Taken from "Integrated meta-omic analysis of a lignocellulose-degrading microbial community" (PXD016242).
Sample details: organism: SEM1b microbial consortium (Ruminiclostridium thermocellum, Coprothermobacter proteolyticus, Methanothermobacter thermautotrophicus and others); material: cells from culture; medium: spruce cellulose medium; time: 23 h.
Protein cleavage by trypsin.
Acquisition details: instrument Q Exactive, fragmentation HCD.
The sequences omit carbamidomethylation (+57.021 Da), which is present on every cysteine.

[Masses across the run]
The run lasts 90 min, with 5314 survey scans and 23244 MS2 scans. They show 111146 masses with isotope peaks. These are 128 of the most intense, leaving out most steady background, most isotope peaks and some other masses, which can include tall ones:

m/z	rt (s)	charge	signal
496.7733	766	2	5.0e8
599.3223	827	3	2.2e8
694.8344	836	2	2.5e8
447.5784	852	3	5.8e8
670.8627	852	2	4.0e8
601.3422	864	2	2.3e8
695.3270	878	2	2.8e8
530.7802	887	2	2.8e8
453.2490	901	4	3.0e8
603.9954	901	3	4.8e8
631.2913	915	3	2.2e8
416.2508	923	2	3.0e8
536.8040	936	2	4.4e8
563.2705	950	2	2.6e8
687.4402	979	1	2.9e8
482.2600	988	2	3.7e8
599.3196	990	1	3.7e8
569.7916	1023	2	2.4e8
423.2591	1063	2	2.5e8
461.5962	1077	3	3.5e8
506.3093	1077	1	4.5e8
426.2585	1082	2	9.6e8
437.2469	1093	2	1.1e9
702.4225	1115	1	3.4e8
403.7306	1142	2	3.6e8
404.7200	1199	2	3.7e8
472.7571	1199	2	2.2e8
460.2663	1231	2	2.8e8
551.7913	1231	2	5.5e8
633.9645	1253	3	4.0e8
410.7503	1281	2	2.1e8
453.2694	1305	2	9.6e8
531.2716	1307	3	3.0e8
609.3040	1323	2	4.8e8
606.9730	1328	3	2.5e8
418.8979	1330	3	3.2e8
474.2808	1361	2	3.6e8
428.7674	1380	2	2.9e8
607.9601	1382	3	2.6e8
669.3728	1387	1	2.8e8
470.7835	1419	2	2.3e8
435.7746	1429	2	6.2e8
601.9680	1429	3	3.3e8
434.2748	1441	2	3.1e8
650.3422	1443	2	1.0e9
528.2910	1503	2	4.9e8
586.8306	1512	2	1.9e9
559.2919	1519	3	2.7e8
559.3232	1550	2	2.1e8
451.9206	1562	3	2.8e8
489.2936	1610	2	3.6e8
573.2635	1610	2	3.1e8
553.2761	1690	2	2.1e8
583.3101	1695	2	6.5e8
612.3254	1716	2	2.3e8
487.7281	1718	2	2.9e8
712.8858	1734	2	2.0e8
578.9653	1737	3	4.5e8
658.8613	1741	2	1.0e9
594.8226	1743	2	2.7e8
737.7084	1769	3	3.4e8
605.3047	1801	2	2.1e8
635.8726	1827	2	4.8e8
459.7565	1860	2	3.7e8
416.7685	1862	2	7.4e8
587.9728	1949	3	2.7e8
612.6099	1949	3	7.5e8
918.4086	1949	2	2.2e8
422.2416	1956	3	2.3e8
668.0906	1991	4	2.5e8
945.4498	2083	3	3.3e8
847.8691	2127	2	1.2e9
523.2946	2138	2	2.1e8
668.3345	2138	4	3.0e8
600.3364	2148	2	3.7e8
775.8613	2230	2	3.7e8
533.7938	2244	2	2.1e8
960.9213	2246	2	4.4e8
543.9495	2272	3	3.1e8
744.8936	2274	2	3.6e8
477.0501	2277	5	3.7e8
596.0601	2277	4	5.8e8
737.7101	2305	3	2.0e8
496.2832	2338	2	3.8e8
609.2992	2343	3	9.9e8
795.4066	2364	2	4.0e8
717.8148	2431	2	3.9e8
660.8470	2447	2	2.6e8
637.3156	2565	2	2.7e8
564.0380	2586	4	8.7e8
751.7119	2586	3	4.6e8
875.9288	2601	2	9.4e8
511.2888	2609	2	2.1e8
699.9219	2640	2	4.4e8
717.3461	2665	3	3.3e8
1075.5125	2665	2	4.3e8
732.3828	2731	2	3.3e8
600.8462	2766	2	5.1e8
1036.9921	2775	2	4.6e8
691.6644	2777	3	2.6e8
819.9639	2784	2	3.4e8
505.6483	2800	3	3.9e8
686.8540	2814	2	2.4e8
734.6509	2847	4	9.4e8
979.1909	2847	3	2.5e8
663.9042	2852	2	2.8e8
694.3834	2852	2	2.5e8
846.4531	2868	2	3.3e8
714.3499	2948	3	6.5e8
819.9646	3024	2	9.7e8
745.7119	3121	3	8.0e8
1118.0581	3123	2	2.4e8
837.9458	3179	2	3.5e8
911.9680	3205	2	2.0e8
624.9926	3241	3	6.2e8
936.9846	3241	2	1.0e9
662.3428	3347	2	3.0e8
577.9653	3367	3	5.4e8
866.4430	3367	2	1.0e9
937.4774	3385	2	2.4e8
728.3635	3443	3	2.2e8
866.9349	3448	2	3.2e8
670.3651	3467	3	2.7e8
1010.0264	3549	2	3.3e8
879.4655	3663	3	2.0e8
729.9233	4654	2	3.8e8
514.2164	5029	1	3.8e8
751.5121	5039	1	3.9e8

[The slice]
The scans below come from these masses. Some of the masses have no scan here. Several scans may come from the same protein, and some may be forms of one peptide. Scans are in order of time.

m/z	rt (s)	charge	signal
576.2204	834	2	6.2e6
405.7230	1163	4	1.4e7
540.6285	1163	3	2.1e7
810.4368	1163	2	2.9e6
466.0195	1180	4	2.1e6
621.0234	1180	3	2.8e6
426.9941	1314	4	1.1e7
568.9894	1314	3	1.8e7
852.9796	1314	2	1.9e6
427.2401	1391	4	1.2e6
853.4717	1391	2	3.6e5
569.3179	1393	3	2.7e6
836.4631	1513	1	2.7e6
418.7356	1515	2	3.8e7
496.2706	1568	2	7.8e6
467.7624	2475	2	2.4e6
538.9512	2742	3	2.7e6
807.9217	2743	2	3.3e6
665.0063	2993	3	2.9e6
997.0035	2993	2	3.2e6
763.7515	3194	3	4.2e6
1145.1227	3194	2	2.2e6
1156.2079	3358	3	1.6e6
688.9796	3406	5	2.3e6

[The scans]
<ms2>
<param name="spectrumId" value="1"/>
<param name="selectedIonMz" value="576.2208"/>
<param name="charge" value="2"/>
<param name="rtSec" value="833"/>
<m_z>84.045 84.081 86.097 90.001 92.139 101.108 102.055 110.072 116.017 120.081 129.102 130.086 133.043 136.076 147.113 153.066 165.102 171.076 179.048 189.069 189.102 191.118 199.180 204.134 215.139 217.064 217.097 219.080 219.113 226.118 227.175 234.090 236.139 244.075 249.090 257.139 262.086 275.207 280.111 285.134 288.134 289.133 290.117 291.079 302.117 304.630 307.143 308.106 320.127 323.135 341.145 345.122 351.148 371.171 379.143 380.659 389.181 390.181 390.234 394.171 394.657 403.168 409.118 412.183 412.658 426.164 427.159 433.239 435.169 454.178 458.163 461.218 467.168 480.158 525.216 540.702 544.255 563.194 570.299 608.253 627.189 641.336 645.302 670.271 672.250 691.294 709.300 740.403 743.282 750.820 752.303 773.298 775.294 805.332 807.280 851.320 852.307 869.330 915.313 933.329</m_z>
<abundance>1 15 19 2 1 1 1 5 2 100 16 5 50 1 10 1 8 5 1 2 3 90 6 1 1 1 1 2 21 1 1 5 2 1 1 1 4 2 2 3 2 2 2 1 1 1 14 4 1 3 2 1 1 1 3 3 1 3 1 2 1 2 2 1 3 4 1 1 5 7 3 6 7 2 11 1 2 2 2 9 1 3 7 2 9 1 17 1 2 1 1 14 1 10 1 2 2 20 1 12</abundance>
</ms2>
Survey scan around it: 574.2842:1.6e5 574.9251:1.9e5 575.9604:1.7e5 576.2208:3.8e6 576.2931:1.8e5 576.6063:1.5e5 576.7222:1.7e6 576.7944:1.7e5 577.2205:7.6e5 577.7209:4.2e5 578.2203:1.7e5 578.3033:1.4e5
Interpreted peaks: [(147.113, "y1 +K"), (307.143, "y2 +C"), (454.178, "y3 +M(ox)"), (525.216, "y4 +A"), (672.250, "y5 +M(ox)"), (773.298, "y6 +T"), (933.329, "y7 +C"), (467.168, "y7 2+"), (540.702, "y8 2+ +F"), (219.113, "b2 +AF"), (379.143, "b3 +C"), (129.102, "y1-H2O"), (130.086, "y1-NH3"), (289.133, "y2-H2O"), (290.117, "y2-NH3"), (390.181, "y3-CH4SO"), (461.218, "y4-CH4SO"), (608.253, "y5-CH4SO"), (709.300, "y6-CH4SO"), (869.330, "y7-CH4SO"), (915.313, "y7-H2O"), (435.169, "y7-CH4SO 2+"), (458.163, "y7-H2O 2+"), (191.118, "a2"), (351.148, "a3"), (219.080, "int. M(ox)A"), (234.090, "int. CT-CO"), (244.075, "int. CT-H2O"), (249.090, "int. TM(ox)"), (262.086, "int. CT"), (280.111, "int. FC-CO"), (302.117, "int. TM(ox)A-H2O"), (308.106, "int. FC"), (320.127, "int. TM(ox)A"), (409.118, "int. CTM(ox)"), (480.158, "int. CTM(ox)A"), (84.081, "imm. K-NH3"), (101.108, "imm. K"), (120.081, "imm. F"), (133.043, "imm. C(cam)")]
Possible identities:
* AFCTM(ox)AM(ox)CK: very strong

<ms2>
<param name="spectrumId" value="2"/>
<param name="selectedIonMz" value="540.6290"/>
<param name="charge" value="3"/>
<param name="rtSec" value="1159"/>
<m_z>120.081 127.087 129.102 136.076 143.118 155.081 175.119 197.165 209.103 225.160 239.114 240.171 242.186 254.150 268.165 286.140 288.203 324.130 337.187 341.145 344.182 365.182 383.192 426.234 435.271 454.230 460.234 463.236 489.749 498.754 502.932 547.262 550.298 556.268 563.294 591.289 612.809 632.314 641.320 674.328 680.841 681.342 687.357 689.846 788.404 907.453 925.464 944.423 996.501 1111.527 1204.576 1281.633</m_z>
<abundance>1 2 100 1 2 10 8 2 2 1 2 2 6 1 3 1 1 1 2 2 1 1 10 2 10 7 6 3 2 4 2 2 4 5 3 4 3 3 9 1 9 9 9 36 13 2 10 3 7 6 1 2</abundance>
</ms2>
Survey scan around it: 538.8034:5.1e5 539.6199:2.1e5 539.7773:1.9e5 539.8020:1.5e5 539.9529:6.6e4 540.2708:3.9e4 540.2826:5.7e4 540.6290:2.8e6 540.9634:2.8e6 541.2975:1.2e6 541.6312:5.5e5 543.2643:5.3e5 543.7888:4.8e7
Interpreted peaks: [(175.119, "y1 +R"), (288.203, "y2 +I"), (435.271, "y3 +F"), (550.298, "y4 +D"), (687.357, "y5 +H"), (344.182, "y5 2+"), (788.404, "y6 +T"), (925.464, "y7 +H"), (463.236, "y7 2+"), (996.501, "y8 +A"), (498.754, "y8 2+"), (1111.527, "y9 +D"), (556.268, "y9 2+"), (612.809, "y10 2+ +I"), (1281.633, "y11 +G"), (641.320, "y11 2+"), (689.846, "y12 2+ +P"), (460.234, "y12 3+"), (502.932, "y13 3+ +K"), (242.186, "b2 +IK"), (907.453, "y7-H2O"), (454.230, "y7-H2O 2+"), (489.749, "y8-H2O 2+"), (547.262, "y9-H2O 2+"), (632.314, "y11-H2O 2+"), (680.841, "y12-H2O 2+"), (225.160, "b2-NH3"), (127.087, "int. PG-CO"), (155.081, "int. PG"), (209.103, "int. AH"), (239.114, "int. HT"), (268.165, "int. PGI"), (286.140, "int. GID"), (324.130, "int. DAH"), (383.192, "int. PGID"), (591.289, "int. PGIDAH"), (120.081, "imm. F"), (681.342, "y12-H2O 2+ M+1")]
Possible identities:
* IKPGIDAHTHDFIR: very strong

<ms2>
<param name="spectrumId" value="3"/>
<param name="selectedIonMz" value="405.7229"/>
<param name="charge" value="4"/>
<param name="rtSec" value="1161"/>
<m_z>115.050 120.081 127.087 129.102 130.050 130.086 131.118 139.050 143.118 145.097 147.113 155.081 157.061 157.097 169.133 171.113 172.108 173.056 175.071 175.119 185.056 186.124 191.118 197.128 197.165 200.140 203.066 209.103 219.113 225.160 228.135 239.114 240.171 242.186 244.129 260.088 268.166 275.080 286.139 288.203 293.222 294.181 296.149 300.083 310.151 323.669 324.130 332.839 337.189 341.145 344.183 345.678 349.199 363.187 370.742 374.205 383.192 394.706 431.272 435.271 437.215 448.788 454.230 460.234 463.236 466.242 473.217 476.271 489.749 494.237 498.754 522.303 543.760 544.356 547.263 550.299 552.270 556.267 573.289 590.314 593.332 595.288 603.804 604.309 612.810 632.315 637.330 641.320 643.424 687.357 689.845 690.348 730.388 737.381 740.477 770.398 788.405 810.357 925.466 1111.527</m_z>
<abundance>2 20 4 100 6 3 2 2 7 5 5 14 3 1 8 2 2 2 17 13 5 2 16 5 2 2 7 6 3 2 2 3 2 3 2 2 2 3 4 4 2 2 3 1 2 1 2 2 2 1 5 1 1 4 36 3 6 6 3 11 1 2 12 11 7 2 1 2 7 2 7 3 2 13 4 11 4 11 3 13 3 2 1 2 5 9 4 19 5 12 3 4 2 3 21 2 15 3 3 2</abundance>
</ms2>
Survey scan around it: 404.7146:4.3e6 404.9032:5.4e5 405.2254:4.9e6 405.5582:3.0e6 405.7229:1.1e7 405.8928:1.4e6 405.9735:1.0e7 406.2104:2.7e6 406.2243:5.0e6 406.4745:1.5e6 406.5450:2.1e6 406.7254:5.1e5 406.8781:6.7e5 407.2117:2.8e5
The same neutral mass as scan 2, in a different charge state and at about the same time. The peaks in common include that scan's y7 2+, y8 2+, y9, y9 2+, y10 2+, y11 2+, y12 2+ and y12 3+.
Interpreted peaks: [(175.119, "y1 +R"), (288.203, "y2 +I"), (435.271, "y3 +F"), (550.299, "y4 +D"), (687.357, "y5 +H"), (344.183, "y5 2+"), (788.405, "y6 +T"), (394.706, "y6 2+"), (925.466, "y7 +H"), (463.236, "y7 2+"), (498.754, "y8 2+ +A"), (332.839, "y8 3+"), (1111.527, "y9 +D"), (556.267, "y9 2+"), (612.810, "y10 2+ +I"), (641.320, "y11 2+ +G"), (689.845, "y12 2+ +P"), (460.234, "y12 3+"), (242.186, "b2 +IK"), (770.398, "y6-H2O"), (454.230, "y7-H2O 2+"), (489.749, "y8-H2O 2+"), (547.263, "y9-H2O 2+"), (603.804, "y10-H2O 2+"), (632.315, "y11-H2O 2+"), (225.160, "b2-NH3"), (268.166, "int. PGI"), (286.139, "int. GID"), (310.151, "int. AHT"), (324.130, "int. DAH"), (383.192, "int. PGID"), (437.215, "int. IDAH"), (120.081, "imm. F"), (604.309, "y10-H2O 2+ M+1"), (690.348, "y12 2+ M+1")]
Possible identities:
* IKPGIDAHTHDFIR: very strong
Likely co-fragmented peptide: DSDGVPVLQKR/3 at m/z 405.23, with b2 203.066, y3 431.272, y4 544.356, y5 643.424, y6 740.477

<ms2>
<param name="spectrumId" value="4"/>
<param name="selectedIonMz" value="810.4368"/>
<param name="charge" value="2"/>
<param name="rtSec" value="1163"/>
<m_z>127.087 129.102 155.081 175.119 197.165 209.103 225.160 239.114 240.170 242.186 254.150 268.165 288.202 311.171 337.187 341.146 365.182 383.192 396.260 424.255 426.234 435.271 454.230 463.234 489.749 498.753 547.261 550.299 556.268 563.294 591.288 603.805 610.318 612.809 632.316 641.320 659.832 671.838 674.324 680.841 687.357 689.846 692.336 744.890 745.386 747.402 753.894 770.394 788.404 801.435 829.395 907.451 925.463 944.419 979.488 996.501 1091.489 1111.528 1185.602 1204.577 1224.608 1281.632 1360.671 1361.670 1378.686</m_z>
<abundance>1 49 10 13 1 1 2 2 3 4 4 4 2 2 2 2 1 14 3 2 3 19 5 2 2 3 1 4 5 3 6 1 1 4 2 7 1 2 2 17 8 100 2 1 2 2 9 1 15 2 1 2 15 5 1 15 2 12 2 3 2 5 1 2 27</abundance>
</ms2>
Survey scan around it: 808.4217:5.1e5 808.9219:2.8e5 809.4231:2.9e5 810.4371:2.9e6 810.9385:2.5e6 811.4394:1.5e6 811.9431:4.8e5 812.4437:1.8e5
The same neutral mass as scan 3, in a different charge state and at about the same time. Recurring here: scan 3's y7, y7 2+, y8 2+, y9, y9 2+, y10 2+, y11 2+ and y12 2+.
Interpreted peaks: [(175.119, "y1 +R"), (288.202, "y2 +I"), (435.271, "y3 +F"), (550.299, "y4 +D"), (687.357, "y5 +H"), (788.404, "y6 +T"), (925.463, "y7 +H"), (463.234, "y7 2+"), (996.501, "y8 +A"), (498.753, "y8 2+"), (1111.528, "y9 +D"), (556.268, "y9 2+"), (1224.608, "y10 +I"), (612.809, "y10 2+"), (1281.632, "y11 +G"), (641.320, "y11 2+"), (1378.686, "y12 +P"), (689.846, "y12 2+"), (753.894, "y13 2+ +K"), (242.186, "b2 +IK"), (396.260, "b4 +PG"), (1185.602, "b11"), (770.394, "y6-H2O"), (907.451, "y7-H2O"), (454.230, "y7-H2O 2+"), (489.749, "y8-H2O 2+"), (547.261, "y9-H2O 2+"), (603.805, "y10-H2O 2+"), (632.316, "y11-H2O 2+"), (1360.671, "y12-H2O"), (1361.670, "y12-NH3"), (680.841, "y12-H2O 2+"), (744.890, "y13-H2O 2+"), (745.386, "y13-NH3 2+"), (225.160, "b2-NH3"), (801.435, "precursor-H2O 2+"), (127.087, "int. PG-CO"), (155.081, "int. PG"), (209.103, "int. AH"), (239.114, "int. HT"), (268.165, "int. PGI"), (383.192, "int. PGID"), (591.288, "int. PGIDAH")]
Possible identities:
* IKPGIDAHTHDFIR: very strong

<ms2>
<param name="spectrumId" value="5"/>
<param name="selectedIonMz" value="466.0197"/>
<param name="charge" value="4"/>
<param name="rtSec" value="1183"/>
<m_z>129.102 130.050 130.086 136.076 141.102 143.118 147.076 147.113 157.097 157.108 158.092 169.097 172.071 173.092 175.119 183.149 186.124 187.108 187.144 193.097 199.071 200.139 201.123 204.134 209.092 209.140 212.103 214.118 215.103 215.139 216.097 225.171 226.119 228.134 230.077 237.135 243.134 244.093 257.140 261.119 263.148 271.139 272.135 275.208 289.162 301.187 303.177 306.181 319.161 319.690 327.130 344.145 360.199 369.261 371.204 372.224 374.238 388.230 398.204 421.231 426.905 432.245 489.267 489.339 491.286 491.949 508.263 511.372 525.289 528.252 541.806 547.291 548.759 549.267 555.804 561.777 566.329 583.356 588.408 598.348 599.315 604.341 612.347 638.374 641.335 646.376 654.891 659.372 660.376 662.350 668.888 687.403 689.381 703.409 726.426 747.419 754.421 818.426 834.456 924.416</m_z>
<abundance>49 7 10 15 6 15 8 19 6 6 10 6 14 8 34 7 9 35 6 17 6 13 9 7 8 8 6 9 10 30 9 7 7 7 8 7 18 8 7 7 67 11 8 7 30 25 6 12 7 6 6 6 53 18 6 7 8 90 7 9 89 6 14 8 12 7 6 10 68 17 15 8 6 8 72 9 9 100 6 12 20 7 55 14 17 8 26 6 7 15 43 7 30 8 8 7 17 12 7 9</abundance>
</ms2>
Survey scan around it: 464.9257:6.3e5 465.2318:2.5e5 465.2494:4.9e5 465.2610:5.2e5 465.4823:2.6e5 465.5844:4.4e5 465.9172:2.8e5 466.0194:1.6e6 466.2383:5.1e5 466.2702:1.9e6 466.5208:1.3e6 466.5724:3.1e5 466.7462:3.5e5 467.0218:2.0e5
Interpreted peaks: [(175.119, "y1 +R"), (289.162, "y2 +N"), (388.230, "y3 +V"), (525.289, "y4 +H"), (263.148, "y4 2+"), (638.374, "y5 +L"), (319.690, "y5 2+"), (426.905, "y10 3+"), (369.261, "b3 +RIV"), (583.356, "b5 +VD"), (491.286, "b8 2+ +NRQ"), (555.804, "b9 2+ +E"), (612.347, "b10 2+ +L"), (668.888, "b11 2+ +L"), (491.949, "b12 3+ +H"), (157.108, "y1-H2O"), (158.092, "y1-NH3"), (272.135, "y2-NH3"), (371.204, "y3-NH3"), (508.263, "y4-NH3"), (566.329, "b5-NH3"), (547.291, "b9-NH3 2+"), (660.376, "b11-NH3 2+"), (186.124, "int. VN-CO"), (187.108, "int. VD-CO"), (209.140, "int. HV-CO"), (214.118, "int. VN"), (215.103, "int. VD"), (215.139, "int. EL-CO"), (230.077, "int. DN"), (237.135, "int. HV"), (243.134, "int. EL"), (528.252, "int. NRQE")]
Possible identities:
* RIVVDNRQELLHVNR: very strong

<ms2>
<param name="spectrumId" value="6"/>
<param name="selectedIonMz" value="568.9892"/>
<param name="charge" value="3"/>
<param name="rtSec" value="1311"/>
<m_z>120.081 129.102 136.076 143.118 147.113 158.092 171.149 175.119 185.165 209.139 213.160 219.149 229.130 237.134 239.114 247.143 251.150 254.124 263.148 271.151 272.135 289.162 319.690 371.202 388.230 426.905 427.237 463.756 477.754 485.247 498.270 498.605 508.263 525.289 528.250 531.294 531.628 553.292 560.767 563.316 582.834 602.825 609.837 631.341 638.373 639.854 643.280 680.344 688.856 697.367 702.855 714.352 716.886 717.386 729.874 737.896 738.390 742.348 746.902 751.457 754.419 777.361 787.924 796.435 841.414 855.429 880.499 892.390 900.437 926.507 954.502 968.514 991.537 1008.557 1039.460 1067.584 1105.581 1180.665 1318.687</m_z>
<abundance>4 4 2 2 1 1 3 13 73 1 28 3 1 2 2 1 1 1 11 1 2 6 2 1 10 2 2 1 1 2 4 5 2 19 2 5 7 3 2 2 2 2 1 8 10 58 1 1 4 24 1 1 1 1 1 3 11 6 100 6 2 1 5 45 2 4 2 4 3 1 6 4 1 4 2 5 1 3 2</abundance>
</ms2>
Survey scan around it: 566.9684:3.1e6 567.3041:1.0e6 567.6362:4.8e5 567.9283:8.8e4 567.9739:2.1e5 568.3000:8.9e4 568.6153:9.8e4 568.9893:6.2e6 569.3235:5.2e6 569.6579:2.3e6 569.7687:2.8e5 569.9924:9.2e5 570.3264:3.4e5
Against scan 5, the neutral mass is about 156.10 Da lighter. Recurring here: scan 5's y1, y2, y3, y4, y4 2+, y5 and y5 2+. Shifted by that mass, divided by the ion's charge: that scan's b3 to 213.160 (b2 here), b9 2+ to 477.754 (b8 2+ here).
Interpreted peaks: [(175.119, "y1 +R"), (289.162, "y2 +N"), (388.230, "y3 +V"), (525.289, "y4 +H"), (263.148, "y4 2+"), (638.373, "y5 +L"), (319.690, "y5 2+"), (751.457, "y6 +L"), (880.499, "y7 +E"), (1008.557, "y8 +Q"), (582.834, "y9 2+ +R"), (639.854, "y10 2+ +N"), (697.367, "y11 2+ +D"), (746.902, "y12 2+ +V"), (498.270, "y12 3+"), (796.435, "y13 2+ +V"), (531.294, "y13 3+"), (213.160, "b2 +IV"), (954.502, "b8"), (477.754, "b8 2+"), (1067.584, "b9 +L"), (1180.665, "b10 +L"), (158.092, "y1-NH3"), (271.151, "y2-H2O"), (272.135, "y2-NH3"), (371.202, "y3-NH3"), (508.263, "y4-NH3"), (991.537, "y8-NH3"), (631.341, "y10-NH3 2+"), (688.856, "y11-NH3 2+"), (737.896, "y12-H2O 2+"), (738.390, "y12-NH3 2+"), (787.924, "y13-NH3 2+"), (185.165, "a2"), (926.507, "a8"), (563.316, "precursor-NH3 3+"), (209.139, "int. HV-CO"), (237.134, "int. HV"), (251.150, "int. LH"), (485.247, "int. VDNR"), (528.250, "int. NRQE"), (498.605, "y12 3+ M+1"), (531.628, "y13 3+ M+1")]
Possible identities:
* IVVDNRQELLHVNR: very strong

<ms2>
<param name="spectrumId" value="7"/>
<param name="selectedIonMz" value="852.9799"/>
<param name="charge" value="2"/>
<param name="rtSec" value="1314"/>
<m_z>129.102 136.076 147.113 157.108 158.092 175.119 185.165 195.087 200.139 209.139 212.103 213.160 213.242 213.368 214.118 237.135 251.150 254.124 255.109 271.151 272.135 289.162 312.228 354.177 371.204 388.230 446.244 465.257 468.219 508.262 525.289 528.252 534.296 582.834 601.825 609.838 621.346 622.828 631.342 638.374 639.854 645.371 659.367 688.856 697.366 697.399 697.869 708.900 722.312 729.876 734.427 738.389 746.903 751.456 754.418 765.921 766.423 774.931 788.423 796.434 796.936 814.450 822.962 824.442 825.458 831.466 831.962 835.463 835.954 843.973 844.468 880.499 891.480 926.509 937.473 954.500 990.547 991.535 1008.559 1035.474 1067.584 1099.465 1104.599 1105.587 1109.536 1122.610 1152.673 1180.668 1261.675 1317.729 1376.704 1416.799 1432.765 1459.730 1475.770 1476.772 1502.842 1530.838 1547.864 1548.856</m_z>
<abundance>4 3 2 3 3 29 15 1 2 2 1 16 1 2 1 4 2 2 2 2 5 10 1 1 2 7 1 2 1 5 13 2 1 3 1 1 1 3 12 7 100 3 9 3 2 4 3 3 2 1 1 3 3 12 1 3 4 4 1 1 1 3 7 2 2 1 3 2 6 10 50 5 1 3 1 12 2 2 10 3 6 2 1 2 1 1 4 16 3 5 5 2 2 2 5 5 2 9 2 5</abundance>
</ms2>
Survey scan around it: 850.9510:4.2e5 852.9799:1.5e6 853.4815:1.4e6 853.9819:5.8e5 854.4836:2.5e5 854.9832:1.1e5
Same neutral mass as scan 6, at another charge and at about the same time. Recurring here: scan 6's y6, y7, y8, y9 2+, y10 2+, y11 2+, y12 2+ and y13 2+.
Interpreted peaks: [(175.119, "y1 +R"), (289.162, "y2 +N"), (388.230, "y3 +V"), (525.289, "y4 +H"), (638.374, "y5 +L"), (751.456, "y6 +L"), (880.499, "y7 +E"), (1008.559, "y8 +Q"), (582.834, "y9 2+ +R"), (639.854, "y10 2+ +N"), (697.366, "y11 2+ +D"), (746.903, "y12 2+ +V"), (796.434, "y13 2+ +V"), (213.160, "b2 +IV"), (312.228, "b3 +V"), (697.399, "b6 +DNR"), (825.458, "b7 +Q"), (954.500, "b8 +E"), (1067.584, "b9 +L"), (534.296, "b9 2+"), (1180.668, "b10 +L"), (1317.729, "b11 +H"), (659.367, "b11 2+"), (1416.799, "b12 +V"), (708.900, "b12 2+"), (1530.838, "b13 +N"), (765.921, "b13 2+"), (157.108, "y1-H2O"), (158.092, "y1-NH3"), (271.151, "y2-H2O"), (272.135, "y2-NH3"), (371.204, "y3-NH3"), (508.262, "y4-NH3"), (621.346, "y5-NH3"), (734.427, "y6-NH3"), (990.547, "y8-H2O"), (991.535, "y8-NH3"), (1261.675, "y10-NH3"), (631.342, "y10-NH3 2+"), (1376.704, "y11-NH3"), (688.856, "y11-NH3 2+"), (1475.770, "y12-NH3"), (738.389, "y12-NH3 2+"), (937.473, "b8-NH3"), (185.165, "a2"), (926.509, "a8"), (1152.673, "a10"), (1502.842, "a13"), (843.973, "precursor-H2O 2+"), (844.468, "precursor-NH3 2+"), (209.139, "int. HV-CO"), (214.118, "int. VN"), (237.135, "int. HV"), (251.150, "int. LH"), (528.252, "int. NRQE"), (697.869, "y11 2+ M+1"), (766.423, "b13 2+ M+1"), (796.936, "y13 2+ M+1"), (1476.772, "y12-NH3 M+1")]
Possible identities:
* IVVDNRQELLHVNR: very strong

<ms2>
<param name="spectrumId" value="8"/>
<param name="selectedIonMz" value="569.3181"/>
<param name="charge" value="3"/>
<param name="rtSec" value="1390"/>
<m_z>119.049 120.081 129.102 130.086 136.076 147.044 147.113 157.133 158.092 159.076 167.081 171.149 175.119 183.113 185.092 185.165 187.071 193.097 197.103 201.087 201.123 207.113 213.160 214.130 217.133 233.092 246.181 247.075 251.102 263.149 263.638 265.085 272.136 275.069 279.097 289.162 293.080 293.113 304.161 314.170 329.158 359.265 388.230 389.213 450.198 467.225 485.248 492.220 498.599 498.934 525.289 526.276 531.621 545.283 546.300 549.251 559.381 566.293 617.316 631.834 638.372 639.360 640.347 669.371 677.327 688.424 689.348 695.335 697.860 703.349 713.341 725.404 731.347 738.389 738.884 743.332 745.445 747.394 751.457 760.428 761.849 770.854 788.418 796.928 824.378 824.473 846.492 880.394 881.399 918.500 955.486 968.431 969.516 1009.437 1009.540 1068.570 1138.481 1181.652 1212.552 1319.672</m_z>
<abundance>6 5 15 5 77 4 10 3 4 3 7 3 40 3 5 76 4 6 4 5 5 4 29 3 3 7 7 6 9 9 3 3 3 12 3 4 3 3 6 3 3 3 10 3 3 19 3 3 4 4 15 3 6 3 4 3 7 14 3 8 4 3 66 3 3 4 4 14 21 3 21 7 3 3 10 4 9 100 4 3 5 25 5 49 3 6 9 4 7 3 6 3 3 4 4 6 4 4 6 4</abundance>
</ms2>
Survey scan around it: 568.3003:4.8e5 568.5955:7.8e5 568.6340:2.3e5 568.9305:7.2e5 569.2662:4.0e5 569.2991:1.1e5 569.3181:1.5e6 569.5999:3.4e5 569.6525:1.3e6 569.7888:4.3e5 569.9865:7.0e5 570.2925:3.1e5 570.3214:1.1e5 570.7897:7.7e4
Relative to scan 6, the neutral mass is about 0.99 Da heavier. The peaks in common include scan 6's b2, y1, y2, y3, y4, y4 2+, y5 and y6. Shifted by that mass, divided by the ion's charge: that scan's b8 to 955.486, b9 to 1068.570, b10 to 1181.652, y8 to 1009.540, y10 2+ to 640.347.
Interpreted peaks: [(175.119, "y1 +R"), (289.162, "y2 +N"), (388.230, "y3 +V"), (525.289, "y4 +H"), (263.149, "y4 2+"), (638.372, "y5 +L"), (751.457, "y6 +L"), (1009.540, "y8 +Q(deam)E"), (640.347, "y10 2+ +NR"), (697.860, "y11 2+ +D"), (747.394, "y12 2+ +V"), (498.599, "y12 3+"), (796.928, "y13 2+ +V"), (531.621, "y13 3+"), (213.160, "b2 +IV"), (955.486, "b8"), (1068.570, "b9 +L"), (1181.652, "b10 +L"), (158.092, "y1-NH3"), (272.136, "y2-NH3"), (631.834, "y10-NH3 2+"), (689.348, "y11-NH3 2+"), (738.389, "y12-H2O 2+"), (738.884, "y12-NH3 2+"), (788.418, "y13-NH3 2+"), (526.276, "b9-NH3 2+"), (185.165, "a2"), (314.170, "int. VVD"), (485.248, "int. VDNR"), (498.934, "y12 3+ M+1")]
Possible identities:
* IVVDNRQ(deam)ELLHVNR: strong

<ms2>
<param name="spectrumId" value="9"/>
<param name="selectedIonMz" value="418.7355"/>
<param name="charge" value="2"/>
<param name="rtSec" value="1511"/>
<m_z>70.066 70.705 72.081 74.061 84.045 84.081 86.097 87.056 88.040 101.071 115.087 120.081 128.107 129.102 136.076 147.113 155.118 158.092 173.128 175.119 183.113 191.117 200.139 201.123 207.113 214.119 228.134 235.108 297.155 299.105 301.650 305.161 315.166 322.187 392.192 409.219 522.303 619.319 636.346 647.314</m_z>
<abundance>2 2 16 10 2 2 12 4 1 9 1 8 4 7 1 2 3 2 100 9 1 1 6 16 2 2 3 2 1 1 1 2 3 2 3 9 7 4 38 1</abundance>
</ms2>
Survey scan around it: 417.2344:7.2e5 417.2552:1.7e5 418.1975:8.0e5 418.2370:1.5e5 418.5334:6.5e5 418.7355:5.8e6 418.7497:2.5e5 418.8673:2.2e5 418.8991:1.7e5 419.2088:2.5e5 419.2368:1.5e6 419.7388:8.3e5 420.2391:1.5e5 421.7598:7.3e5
Interpreted peaks: [(175.119, "y1 +R"), (322.187, "y2 +F"), (409.219, "y3 +S"), (522.303, "y4 +I"), (636.346, "y5 +N"), (201.123, "b2 +TV"), (315.166, "b3 +N"), (158.092, "y1-NH3"), (305.161, "y2-NH3"), (392.192, "y3-NH3"), (619.319, "y5-NH3"), (183.113, "b2-H2O"), (297.155, "b3-H2O"), (74.061, "a1"), (173.128, "a2"), (200.139, "int. NI-CO"), (207.113, "int. SF-CO"), (214.119, "int. VN"), (228.134, "int. NI"), (235.108, "int. SF"), (72.081, "imm. V"), (86.097, "imm. L/I"), (87.056, "imm. N"), (120.081, "imm. F")]
Possible identities:
* TVNISFR: very strong

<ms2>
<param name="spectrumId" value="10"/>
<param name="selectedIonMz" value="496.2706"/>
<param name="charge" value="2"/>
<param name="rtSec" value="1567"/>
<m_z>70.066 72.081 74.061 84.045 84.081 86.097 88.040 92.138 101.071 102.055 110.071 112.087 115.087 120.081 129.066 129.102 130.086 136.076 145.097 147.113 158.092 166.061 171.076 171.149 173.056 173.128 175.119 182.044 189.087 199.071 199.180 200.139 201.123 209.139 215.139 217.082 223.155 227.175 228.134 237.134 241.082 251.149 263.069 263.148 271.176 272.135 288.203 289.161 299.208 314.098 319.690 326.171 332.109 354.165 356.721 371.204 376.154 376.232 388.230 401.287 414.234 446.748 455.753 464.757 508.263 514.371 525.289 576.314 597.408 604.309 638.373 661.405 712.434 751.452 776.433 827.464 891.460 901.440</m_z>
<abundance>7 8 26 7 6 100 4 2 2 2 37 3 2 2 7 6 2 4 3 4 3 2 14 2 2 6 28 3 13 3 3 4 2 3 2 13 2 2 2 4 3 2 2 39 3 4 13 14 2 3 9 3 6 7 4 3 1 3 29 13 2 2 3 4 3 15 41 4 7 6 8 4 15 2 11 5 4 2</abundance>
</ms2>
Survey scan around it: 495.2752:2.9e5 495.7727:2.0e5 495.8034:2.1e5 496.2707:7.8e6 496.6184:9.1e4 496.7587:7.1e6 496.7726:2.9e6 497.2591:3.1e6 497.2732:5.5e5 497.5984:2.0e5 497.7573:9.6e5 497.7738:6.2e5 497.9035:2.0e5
Relative to scan 7, this peptide measures about 713.42 Da lighter. Shared peaks include that scan's y1, y2, y3, y4, y5 and y6. Moved by the same mass: scan 7's b8 to 241.082 (b2 here), b9 to 354.165 (b3 here), b11 to 604.309 (b5 here).
Interpreted peaks: [(175.119, "y1 +R"), (289.161, "y2 +N"), (388.230, "y3 +V"), (525.289, "y4 +H"), (263.148, "y4 2+"), (638.373, "y5 +L"), (319.690, "y5 2+"), (751.452, "y6 +L"), (376.232, "y6 2+"), (241.082, "b2 +(pyro)-QE"), (354.165, "b3 +L"), (604.309, "b5 +LH"), (158.092, "y1-NH3"), (272.135, "y2-NH3"), (371.204, "y3-NH3"), (508.263, "y4-NH3"), (84.045, "a1"), (326.171, "a3"), (576.314, "a5"), (199.180, "int. LL-CO"), (209.139, "int. HV-CO"), (223.155, "int. LH-CO"), (227.175, "int. LL"), (237.134, "int. HV"), (251.149, "int. LH"), (72.081, "imm. V"), (86.097, "imm. L/I"), (101.071, "imm. Q"), (102.055, "imm. E"), (110.071, "imm. H"), (112.087, "imm. R-NH3")]
Possible identities:
* (pyro)-QELLHVNR: very strong
Likely co-fragmented peptide: TDDM(ox)LIIR/2 at m/z 496.76, with b2 217.082, y2 288.203, b3 332.109, y3 401.287, y4 514.371, y5 661.405, y6 776.433, y7 891.460

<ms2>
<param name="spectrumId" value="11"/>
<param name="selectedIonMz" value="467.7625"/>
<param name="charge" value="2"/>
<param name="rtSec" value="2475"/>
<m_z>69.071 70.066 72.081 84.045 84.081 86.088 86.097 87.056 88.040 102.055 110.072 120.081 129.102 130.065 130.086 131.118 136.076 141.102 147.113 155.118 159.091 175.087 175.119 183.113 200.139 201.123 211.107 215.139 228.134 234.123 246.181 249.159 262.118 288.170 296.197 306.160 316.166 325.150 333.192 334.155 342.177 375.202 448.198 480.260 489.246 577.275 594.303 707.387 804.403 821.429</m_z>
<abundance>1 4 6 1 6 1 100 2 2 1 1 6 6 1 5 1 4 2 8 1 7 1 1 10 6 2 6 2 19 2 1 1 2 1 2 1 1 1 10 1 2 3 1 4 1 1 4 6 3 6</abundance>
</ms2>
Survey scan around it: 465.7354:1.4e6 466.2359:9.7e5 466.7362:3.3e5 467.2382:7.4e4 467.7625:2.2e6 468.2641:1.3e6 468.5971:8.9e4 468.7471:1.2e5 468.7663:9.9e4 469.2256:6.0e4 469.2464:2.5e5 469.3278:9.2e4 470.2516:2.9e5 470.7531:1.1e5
Interpreted peaks: none made
Possible identities: none found

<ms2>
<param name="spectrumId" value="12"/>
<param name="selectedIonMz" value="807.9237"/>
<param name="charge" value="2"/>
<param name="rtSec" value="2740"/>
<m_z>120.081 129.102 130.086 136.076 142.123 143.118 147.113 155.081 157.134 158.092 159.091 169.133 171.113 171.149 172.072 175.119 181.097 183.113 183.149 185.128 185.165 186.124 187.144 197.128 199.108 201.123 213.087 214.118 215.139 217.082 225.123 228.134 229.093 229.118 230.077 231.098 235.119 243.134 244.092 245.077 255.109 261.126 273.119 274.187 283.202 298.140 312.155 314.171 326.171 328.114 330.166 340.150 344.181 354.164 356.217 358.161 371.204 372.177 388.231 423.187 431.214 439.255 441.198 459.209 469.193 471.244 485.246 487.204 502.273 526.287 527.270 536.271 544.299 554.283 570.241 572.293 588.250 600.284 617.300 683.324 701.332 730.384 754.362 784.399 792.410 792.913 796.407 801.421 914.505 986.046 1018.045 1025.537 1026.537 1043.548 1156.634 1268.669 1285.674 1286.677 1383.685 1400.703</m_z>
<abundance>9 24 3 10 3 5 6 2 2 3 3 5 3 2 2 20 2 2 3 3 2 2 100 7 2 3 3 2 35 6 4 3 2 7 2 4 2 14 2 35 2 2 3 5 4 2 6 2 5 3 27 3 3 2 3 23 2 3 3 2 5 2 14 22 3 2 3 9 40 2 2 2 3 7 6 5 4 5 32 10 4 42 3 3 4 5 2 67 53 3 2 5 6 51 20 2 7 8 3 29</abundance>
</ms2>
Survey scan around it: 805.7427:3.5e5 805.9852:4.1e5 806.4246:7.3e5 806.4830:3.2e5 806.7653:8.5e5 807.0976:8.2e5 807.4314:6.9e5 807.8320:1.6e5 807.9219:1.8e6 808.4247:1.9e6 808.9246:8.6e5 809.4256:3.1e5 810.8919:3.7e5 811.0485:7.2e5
Interpreted peaks: [(175.119, "y1 +R"), (274.187, "y2 +V"), (388.231, "y3 +N"), (502.273, "y4 +N"), (617.300, "y5 +D"), (730.384, "y6 +I"), (801.421, "y7 +A"), (914.505, "y8 +L"), (1043.548, "y9 +E"), (1156.634, "y10 +L"), (1285.674, "y11 +E"), (1400.703, "y12 +D"), (215.139, "b2 +TI"), (330.166, "b3 +D"), (459.209, "b4 +E"), (572.293, "b5 +L"), (701.332, "b6 +E"), (158.092, "y1-NH3"), (371.204, "y3-NH3"), (485.246, "y4-NH3"), (784.399, "y7-NH3"), (1025.537, "y9-H2O"), (1383.685, "y12-NH3"), (197.128, "b2-H2O"), (312.155, "b3-H2O"), (441.198, "b4-H2O"), (554.283, "b5-H2O"), (683.324, "b6-H2O"), (796.407, "b7-H2O"), (187.144, "a2"), (431.214, "a4"), (544.299, "a5"), (157.134, "int. LA-CO"), (185.128, "int. LA"), (186.124, "int. NV-CO"), (201.123, "int. ID-CO"), (214.118, "int. NV"), (217.082, "int. DE-CO"), (225.123, "int. EL-H2O"), (229.093, "int. NN"), (229.118, "int. ID"), (230.077, "int. DN"), (243.134, "int. EL"), (245.077, "int. DE"), (314.171, "int. ELA"), (340.150, "int. IDE-H2O"), (354.164, "int. ELE-H2O"), (356.217, "int. LEL"), (358.161, "int. IDE"), (372.177, "int. ELE"), (471.244, "int. IDEL"), (487.204, "int. DELE"), (1026.537, "y9-H2O M+1"), (1286.677, "y11 M+1")]
Possible identities:
* TIDELELAIDNNVR: very strong

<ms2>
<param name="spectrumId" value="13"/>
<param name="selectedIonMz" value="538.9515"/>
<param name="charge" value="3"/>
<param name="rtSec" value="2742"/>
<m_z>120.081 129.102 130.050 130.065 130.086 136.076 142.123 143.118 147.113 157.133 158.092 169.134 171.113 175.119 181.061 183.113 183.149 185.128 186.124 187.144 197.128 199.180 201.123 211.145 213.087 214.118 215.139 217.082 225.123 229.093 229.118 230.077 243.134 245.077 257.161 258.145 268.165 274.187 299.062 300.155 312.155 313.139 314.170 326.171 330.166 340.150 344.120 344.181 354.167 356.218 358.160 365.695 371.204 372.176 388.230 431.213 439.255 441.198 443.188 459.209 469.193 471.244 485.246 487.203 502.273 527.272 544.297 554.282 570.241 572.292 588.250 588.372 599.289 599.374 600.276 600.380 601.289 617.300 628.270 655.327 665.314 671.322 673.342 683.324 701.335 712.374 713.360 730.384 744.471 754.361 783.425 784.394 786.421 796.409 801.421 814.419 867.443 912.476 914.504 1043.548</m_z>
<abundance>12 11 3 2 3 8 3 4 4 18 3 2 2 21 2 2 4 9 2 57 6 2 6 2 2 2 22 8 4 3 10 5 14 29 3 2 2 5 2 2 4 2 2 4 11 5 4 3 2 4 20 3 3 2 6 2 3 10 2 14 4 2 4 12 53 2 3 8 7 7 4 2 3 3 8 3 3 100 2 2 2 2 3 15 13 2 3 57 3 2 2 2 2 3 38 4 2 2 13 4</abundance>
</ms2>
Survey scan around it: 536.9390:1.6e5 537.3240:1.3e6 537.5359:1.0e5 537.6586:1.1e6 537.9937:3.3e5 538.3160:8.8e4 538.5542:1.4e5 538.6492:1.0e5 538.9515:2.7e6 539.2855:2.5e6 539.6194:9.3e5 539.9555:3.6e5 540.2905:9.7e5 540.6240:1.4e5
Same neutral mass as scan 12, in a different charge state and at about the same time. The peaks in common include scan 12's y2, y3, y4, y5, y6, y7, y8 and y9.
Interpreted peaks: [(175.119, "y1 +R"), (274.187, "y2 +V"), (388.230, "y3 +N"), (502.273, "y4 +N"), (617.300, "y5 +D"), (730.384, "y6 +I"), (365.695, "y6 2+"), (801.421, "y7 +A"), (914.504, "y8 +L"), (1043.548, "y9 +E"), (215.139, "b2 +TI"), (330.166, "b3 +D"), (459.209, "b4 +E"), (572.292, "b5 +L"), (701.335, "b6 +E"), (814.419, "b7 +L"), (158.092, "y1-NH3"), (257.161, "y2-NH3"), (371.204, "y3-NH3"), (485.246, "y4-NH3"), (599.289, "y5-H2O"), (600.276, "y5-NH3"), (712.374, "y6-H2O"), (713.360, "y6-NH3"), (784.394, "y7-NH3"), (197.128, "b2-H2O"), (312.155, "b3-H2O"), (441.198, "b4-H2O"), (554.282, "b5-H2O"), (683.324, "b6-H2O"), (796.409, "b7-H2O"), (867.443, "b8-H2O"), (187.144, "a2"), (431.213, "a4"), (544.297, "a5"), (673.342, "a6"), (786.421, "a7"), (157.133, "int. LA-CO"), (185.128, "int. LA"), (186.124, "int. NV-CO"), (201.123, "int. ID-CO"), (214.118, "int. NV"), (217.082, "int. DE-CO"), (225.123, "int. EL-H2O"), (229.093, "int. NN"), (229.118, "int. ID"), (230.077, "int. DN"), (243.134, "int. EL"), (245.077, "int. DE"), (300.155, "int. AID"), (314.170, "int. ELA"), (340.150, "int. IDE-H2O"), (344.120, "int. DNN"), (354.167, "int. ELE-H2O"), (356.218, "int. LEL"), (358.160, "int. IDE"), (372.176, "int. ELE"), (443.188, "int. DNNV"), (471.244, "int. IDEL"), (487.203, "int. DELE")]
Possible identities:
* TIDELELAIDNNVR: very strong

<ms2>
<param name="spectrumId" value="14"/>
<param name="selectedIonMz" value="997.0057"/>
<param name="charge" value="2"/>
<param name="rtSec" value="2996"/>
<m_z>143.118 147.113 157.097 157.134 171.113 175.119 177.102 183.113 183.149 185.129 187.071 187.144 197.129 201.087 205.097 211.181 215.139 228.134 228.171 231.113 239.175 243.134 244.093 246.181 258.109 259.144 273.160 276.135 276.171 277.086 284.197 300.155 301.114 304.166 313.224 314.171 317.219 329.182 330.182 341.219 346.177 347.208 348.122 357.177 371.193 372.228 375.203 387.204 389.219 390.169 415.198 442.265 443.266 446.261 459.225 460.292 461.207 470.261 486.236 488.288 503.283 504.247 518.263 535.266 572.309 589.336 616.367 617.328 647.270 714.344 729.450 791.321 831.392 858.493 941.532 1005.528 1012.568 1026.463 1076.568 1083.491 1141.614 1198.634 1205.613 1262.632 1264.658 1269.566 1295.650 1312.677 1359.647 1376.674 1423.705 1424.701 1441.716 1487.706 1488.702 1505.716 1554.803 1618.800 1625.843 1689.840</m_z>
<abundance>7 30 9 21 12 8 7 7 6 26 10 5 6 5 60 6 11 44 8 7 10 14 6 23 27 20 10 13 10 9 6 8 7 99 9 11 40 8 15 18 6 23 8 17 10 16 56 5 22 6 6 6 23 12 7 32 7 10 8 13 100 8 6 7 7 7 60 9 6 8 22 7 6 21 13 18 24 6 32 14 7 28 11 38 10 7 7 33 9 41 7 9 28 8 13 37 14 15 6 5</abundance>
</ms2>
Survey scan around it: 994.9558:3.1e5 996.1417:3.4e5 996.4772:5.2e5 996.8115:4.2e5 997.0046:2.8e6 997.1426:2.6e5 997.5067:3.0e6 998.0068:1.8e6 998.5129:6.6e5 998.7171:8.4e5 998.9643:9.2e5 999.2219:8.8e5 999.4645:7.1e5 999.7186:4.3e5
Interpreted peaks: [(147.113, "y1 +K"), (246.181, "y2 +V"), (317.219, "y3 +A"), (446.261, "y4 +E"), (503.283, "y5 +G"), (616.367, "y6 +I"), (729.450, "y7 +I"), (858.493, "y8 +E"), (1005.528, "y9 +M(ox)"), (1076.568, "y10 +A"), (1205.613, "y11 +E"), (1262.632, "y12 +G"), (1376.674, "y13 +N"), (1505.716, "y14 +E"), (1618.800, "y15 +L"), (1689.840, "y16 +A"), (205.097, "b2 +FG"), (304.166, "b3 +V"), (375.203, "b4 +A"), (488.288, "b5 +L"), (617.328, "b6 +E"), (228.171, "y2-H2O"), (941.532, "y9-CH4SO"), (1012.568, "y10-CH4SO"), (1141.614, "y11-CH4SO"), (1198.634, "y12-CH4SO"), (1312.677, "y13-CH4SO"), (1441.716, "y14-CH4SO"), (1487.706, "y14-H2O"), (1488.702, "y14-NH3"), (1554.803, "y15-CH4SO"), (1625.843, "y16-CH4SO"), (714.344, "b7-NH3"), (177.102, "a2"), (276.171, "a3"), (347.208, "a4"), (460.292, "a5"), (589.336, "a6"), (143.118, "int. VA-CO"), (157.097, "int. GV"), (157.134, "int. AL-CO"), (171.113, "int. VA"), (185.129, "int. AL"), (187.071, "int. GE"), (201.087, "int. EA"), (215.139, "int. LE-CO"), (228.134, "int. GVA"), (243.134, "int. LE"), (244.093, "int. EN"), (258.109, "int. GEA"), (277.086, "int. M(ox)E"), (284.197, "int. VAL"), (300.155, "int. IGE"), (301.114, "int. ENG"), (314.171, "int. ALE"), (341.219, "int. GVAL"), (348.122, "int. EAM(ox)"), (357.177, "int. LEN"), (371.193, "int. IGEA"), (390.169, "int. M(ox)EI"), (461.207, "int. AM(ox)EI")]
Possible identities:
* FGVALENGEAM(ox)EIIGEAVK: very strong

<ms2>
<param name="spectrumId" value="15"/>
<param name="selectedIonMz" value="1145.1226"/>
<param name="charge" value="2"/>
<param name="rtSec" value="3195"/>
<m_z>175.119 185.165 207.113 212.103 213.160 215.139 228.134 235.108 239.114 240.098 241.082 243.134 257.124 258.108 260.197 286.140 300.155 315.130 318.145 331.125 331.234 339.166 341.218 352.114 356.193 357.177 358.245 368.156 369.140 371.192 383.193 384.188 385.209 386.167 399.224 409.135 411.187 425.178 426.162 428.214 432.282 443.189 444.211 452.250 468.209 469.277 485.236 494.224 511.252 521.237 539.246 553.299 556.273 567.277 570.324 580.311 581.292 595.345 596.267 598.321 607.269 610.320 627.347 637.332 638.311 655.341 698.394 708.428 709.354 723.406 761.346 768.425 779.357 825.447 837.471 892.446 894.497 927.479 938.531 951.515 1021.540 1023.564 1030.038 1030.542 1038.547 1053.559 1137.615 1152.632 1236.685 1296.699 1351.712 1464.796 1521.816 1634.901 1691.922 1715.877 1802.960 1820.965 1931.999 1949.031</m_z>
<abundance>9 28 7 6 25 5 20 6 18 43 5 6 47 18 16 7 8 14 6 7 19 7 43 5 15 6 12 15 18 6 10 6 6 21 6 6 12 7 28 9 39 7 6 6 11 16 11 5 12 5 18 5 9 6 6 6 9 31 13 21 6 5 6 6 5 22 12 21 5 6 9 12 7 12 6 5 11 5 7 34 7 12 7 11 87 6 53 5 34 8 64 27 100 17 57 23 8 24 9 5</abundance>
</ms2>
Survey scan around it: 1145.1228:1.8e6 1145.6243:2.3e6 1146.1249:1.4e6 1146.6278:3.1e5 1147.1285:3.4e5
Interpreted peaks: [(260.197, "y2 +IK"), (331.234, "y3 +A"), (432.282, "y4 +T"), (595.345, "y5 +Y"), (708.428, "y6 +L"), (837.471, "y7 +E"), (894.497, "y8 +G"), (951.515, "y9 +G"), (1038.547, "y10 +S"), (1137.615, "y11 +V"), (1236.685, "y12 +V"), (1351.712, "y13 +D"), (1464.796, "y14 +L"), (1521.816, "y15 +G"), (1634.901, "y16 +L"), (1691.922, "y17 +G"), (1820.965, "y18 +E"), (1949.031, "y19 +Q"), (213.160, "b2 +IV"), (341.218, "b3 +Q"), (469.277, "b4 +Q"), (598.321, "b5 +E"), (655.341, "b6 +G"), (768.425, "b7 +L"), (825.447, "b8 +G"), (938.531, "b9 +L"), (1053.559, "b10 +D"), (1152.632, "b11 +V"), (1802.960, "y18-H2O"), (1931.999, "y19-NH3"), (1030.038, "y20-H2O 2+"), (452.250, "b4-NH3"), (580.311, "b5-H2O"), (581.292, "b5-NH3"), (637.332, "b6-H2O"), (638.311, "b6-NH3"), (185.165, "a2"), (570.324, "a5"), (627.347, "a6"), (215.139, "int. EL-CO"), (228.134, "int. VQ"), (240.098, "int. QE-H2O"), (243.134, "int. EL"), (257.124, "int. QQ"), (258.108, "int. QE"), (286.140, "int. GLD"), (300.155, "int. EGL"), (315.130, "int. QEG"), (331.125, "int. SGGE"), (356.193, "int. VQQ"), (357.177, "int. EGLG"), (368.156, "int. QQE-H2O"), (385.209, "int. GLDV"), (386.167, "int. QQE"), (399.224, "int. LGLD"), (428.214, "int. QEGL"), (443.189, "int. QQEG"), (485.236, "int. VQQE"), (1030.542, "y20-H2O 2+ M+1")]
Possible identities:
* IVQQEGLGLDVVSGGELYTAIK: very strong

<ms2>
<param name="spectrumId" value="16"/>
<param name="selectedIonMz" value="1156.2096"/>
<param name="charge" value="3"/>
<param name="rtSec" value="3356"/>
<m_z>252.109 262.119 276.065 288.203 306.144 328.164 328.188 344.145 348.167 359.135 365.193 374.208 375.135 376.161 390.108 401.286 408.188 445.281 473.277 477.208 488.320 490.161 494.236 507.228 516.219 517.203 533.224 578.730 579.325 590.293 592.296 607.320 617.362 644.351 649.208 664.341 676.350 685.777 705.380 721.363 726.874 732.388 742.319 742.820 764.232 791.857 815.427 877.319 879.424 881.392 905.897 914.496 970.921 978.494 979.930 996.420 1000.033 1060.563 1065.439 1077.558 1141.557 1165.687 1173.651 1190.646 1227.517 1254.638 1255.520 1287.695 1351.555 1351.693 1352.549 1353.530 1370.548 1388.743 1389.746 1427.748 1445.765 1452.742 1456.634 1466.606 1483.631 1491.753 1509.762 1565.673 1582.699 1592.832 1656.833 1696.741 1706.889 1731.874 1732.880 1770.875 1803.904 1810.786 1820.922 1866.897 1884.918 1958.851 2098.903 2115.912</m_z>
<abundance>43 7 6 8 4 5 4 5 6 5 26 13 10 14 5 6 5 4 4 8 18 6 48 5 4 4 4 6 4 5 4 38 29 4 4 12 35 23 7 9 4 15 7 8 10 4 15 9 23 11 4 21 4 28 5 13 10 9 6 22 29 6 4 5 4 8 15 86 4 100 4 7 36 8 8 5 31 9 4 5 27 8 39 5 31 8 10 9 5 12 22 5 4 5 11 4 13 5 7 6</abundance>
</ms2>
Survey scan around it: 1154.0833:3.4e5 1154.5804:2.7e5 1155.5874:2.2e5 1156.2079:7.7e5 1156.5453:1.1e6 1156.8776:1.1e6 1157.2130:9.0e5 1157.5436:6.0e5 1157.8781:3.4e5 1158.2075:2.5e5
Interpreted peaks: [(288.203, "y2 +IR"), (401.286, "y3 +L"), (488.320, "y4 +S"), (617.362, "y5 +E"), (732.388, "y6 +D"), (879.424, "y7 +M(ox)"), (978.494, "y8 +V"), (1141.557, "y9 +Y"), (1254.638, "y10 +L"), (1351.693, "y11 +P"), (676.350, "y11 2+"), (1452.742, "y12 +T"), (726.874, "y12 2+"), (1509.762, "y13 +G"), (1656.833, "y14 +F"), (1770.875, "y15 +N"), (1884.918, "y16 +N"), (252.109, "b2 +NH"), (365.193, "b3 +L"), (494.236, "b4 +E"), (607.320, "b5 +I"), (664.341, "b6 +G"), (721.363, "b7 +G"), (881.392, "b8 +C"), (996.420, "b9 +D"), (578.730, "b10 2+ +C"), (1255.520, "b11 +V"), (1370.548, "b12 +D"), (685.777, "b12 2+"), (1483.631, "b13 +L"), (742.319, "b13 2+"), (1582.699, "b14 +V"), (791.857, "b14 2+"), (1696.741, "b15 +N"), (1810.786, "b16 +N"), (905.897, "b16 2+"), (2115.912, "b19 +FGT"), (815.427, "y7-CH4SO"), (914.496, "y8-CH4SO"), (1077.558, "y9-CH4SO"), (1190.646, "y10-CH4SO"), (1287.695, "y11-CH4SO"), (644.351, "y11-CH4SO 2+"), (1388.743, "y12-CH4SO"), (1445.765, "y13-CH4SO"), (1491.753, "y13-H2O"), (1592.832, "y14-CH4SO"), (1820.922, "y16-CH4SO"), (1866.897, "y16-H2O"), (348.167, "b3-NH3"), (477.208, "b4-NH3"), (590.293, "b5-NH3"), (1353.530, "b12-NH3"), (1466.606, "b13-NH3"), (1565.673, "b14-NH3"), (970.921, "b17-NH3 2+"), (2098.903, "b19-NH3"), (579.325, "a5"), (1227.517, "a11"), (262.119, "int. NF"), (276.065, "int. CD"), (306.144, "int. FGT"), (328.164, "int. VNN"), (328.188, "int. VDL"), (374.208, "int. PLY"), (375.135, "int. DCV"), (376.161, "int. NNF"), (390.108, "int. GGCD"), (473.277, "int. PLYV"), (490.161, "int. DCVD"), (742.820, "b13 2+ M+1"), (1389.746, "y12-CH4SO M+1")]
Possible identities:
* NHLEIGGCDCVDLVNNFGTPLYVM(ox)DESLIR: very strong

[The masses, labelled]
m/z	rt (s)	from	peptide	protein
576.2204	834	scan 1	AFCTM(ox)AM(ox)CK	lysA
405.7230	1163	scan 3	IKPGIDAHTHDFIR	lysA
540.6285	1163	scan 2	IKPGIDAHTHDFIR	lysA
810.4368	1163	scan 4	IKPGIDAHTHDFIR	lysA
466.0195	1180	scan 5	RIVVDNRQELLHVNR	lysA
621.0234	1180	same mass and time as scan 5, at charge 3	RIVVDNRQELLHVNR	lysA
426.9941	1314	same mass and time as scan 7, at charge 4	IVVDNRQELLHVNR	lysA
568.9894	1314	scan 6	IVVDNRQELLHVNR	lysA
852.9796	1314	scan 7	IVVDNRQELLHVNR	lysA
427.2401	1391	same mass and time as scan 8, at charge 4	IVVDNRQ(deam)ELLHVNR	lysA
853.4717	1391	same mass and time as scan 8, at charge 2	IVVDNRQ(deam)ELLHVNR	lysA
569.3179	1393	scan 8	IVVDNRQ(deam)ELLHVNR	lysA
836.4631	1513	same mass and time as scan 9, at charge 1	TVNISFR	lysA
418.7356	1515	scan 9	TVNISFR	lysA
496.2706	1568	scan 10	(pyro)-QELLHVNR	lysA
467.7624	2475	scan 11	unassigned	-
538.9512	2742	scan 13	TIDELELAIDNNVR	lysA
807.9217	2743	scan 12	TIDELELAIDNNVR	lysA
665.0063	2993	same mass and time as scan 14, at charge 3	FGVALENGEAM(ox)EIIGEAVK	lysA
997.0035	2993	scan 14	FGVALENGEAM(ox)EIIGEAVK	lysA
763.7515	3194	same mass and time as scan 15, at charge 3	IVQQEGLGLDVVSGGELYTAIK	lysA
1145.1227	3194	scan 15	IVQQEGLGLDVVSGGELYTAIK	lysA
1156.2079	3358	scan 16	NHLEIGGCDCVDLVNNFGTPLYVM(ox)DESLIR	lysA
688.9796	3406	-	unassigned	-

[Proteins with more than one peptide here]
- Scans 1, 2, 3, 4, 5, 6, 7, 8, 9, 10, 12, 13, 14, 15 and 16: 10 peptides of Diaminopimelate decarboxylase (lysA, A3DD89, Acetivibrio thermocellus). These scans cover residues 13-42, 68-98, 114-142, 150-170 and 178-196 of its 437 residues.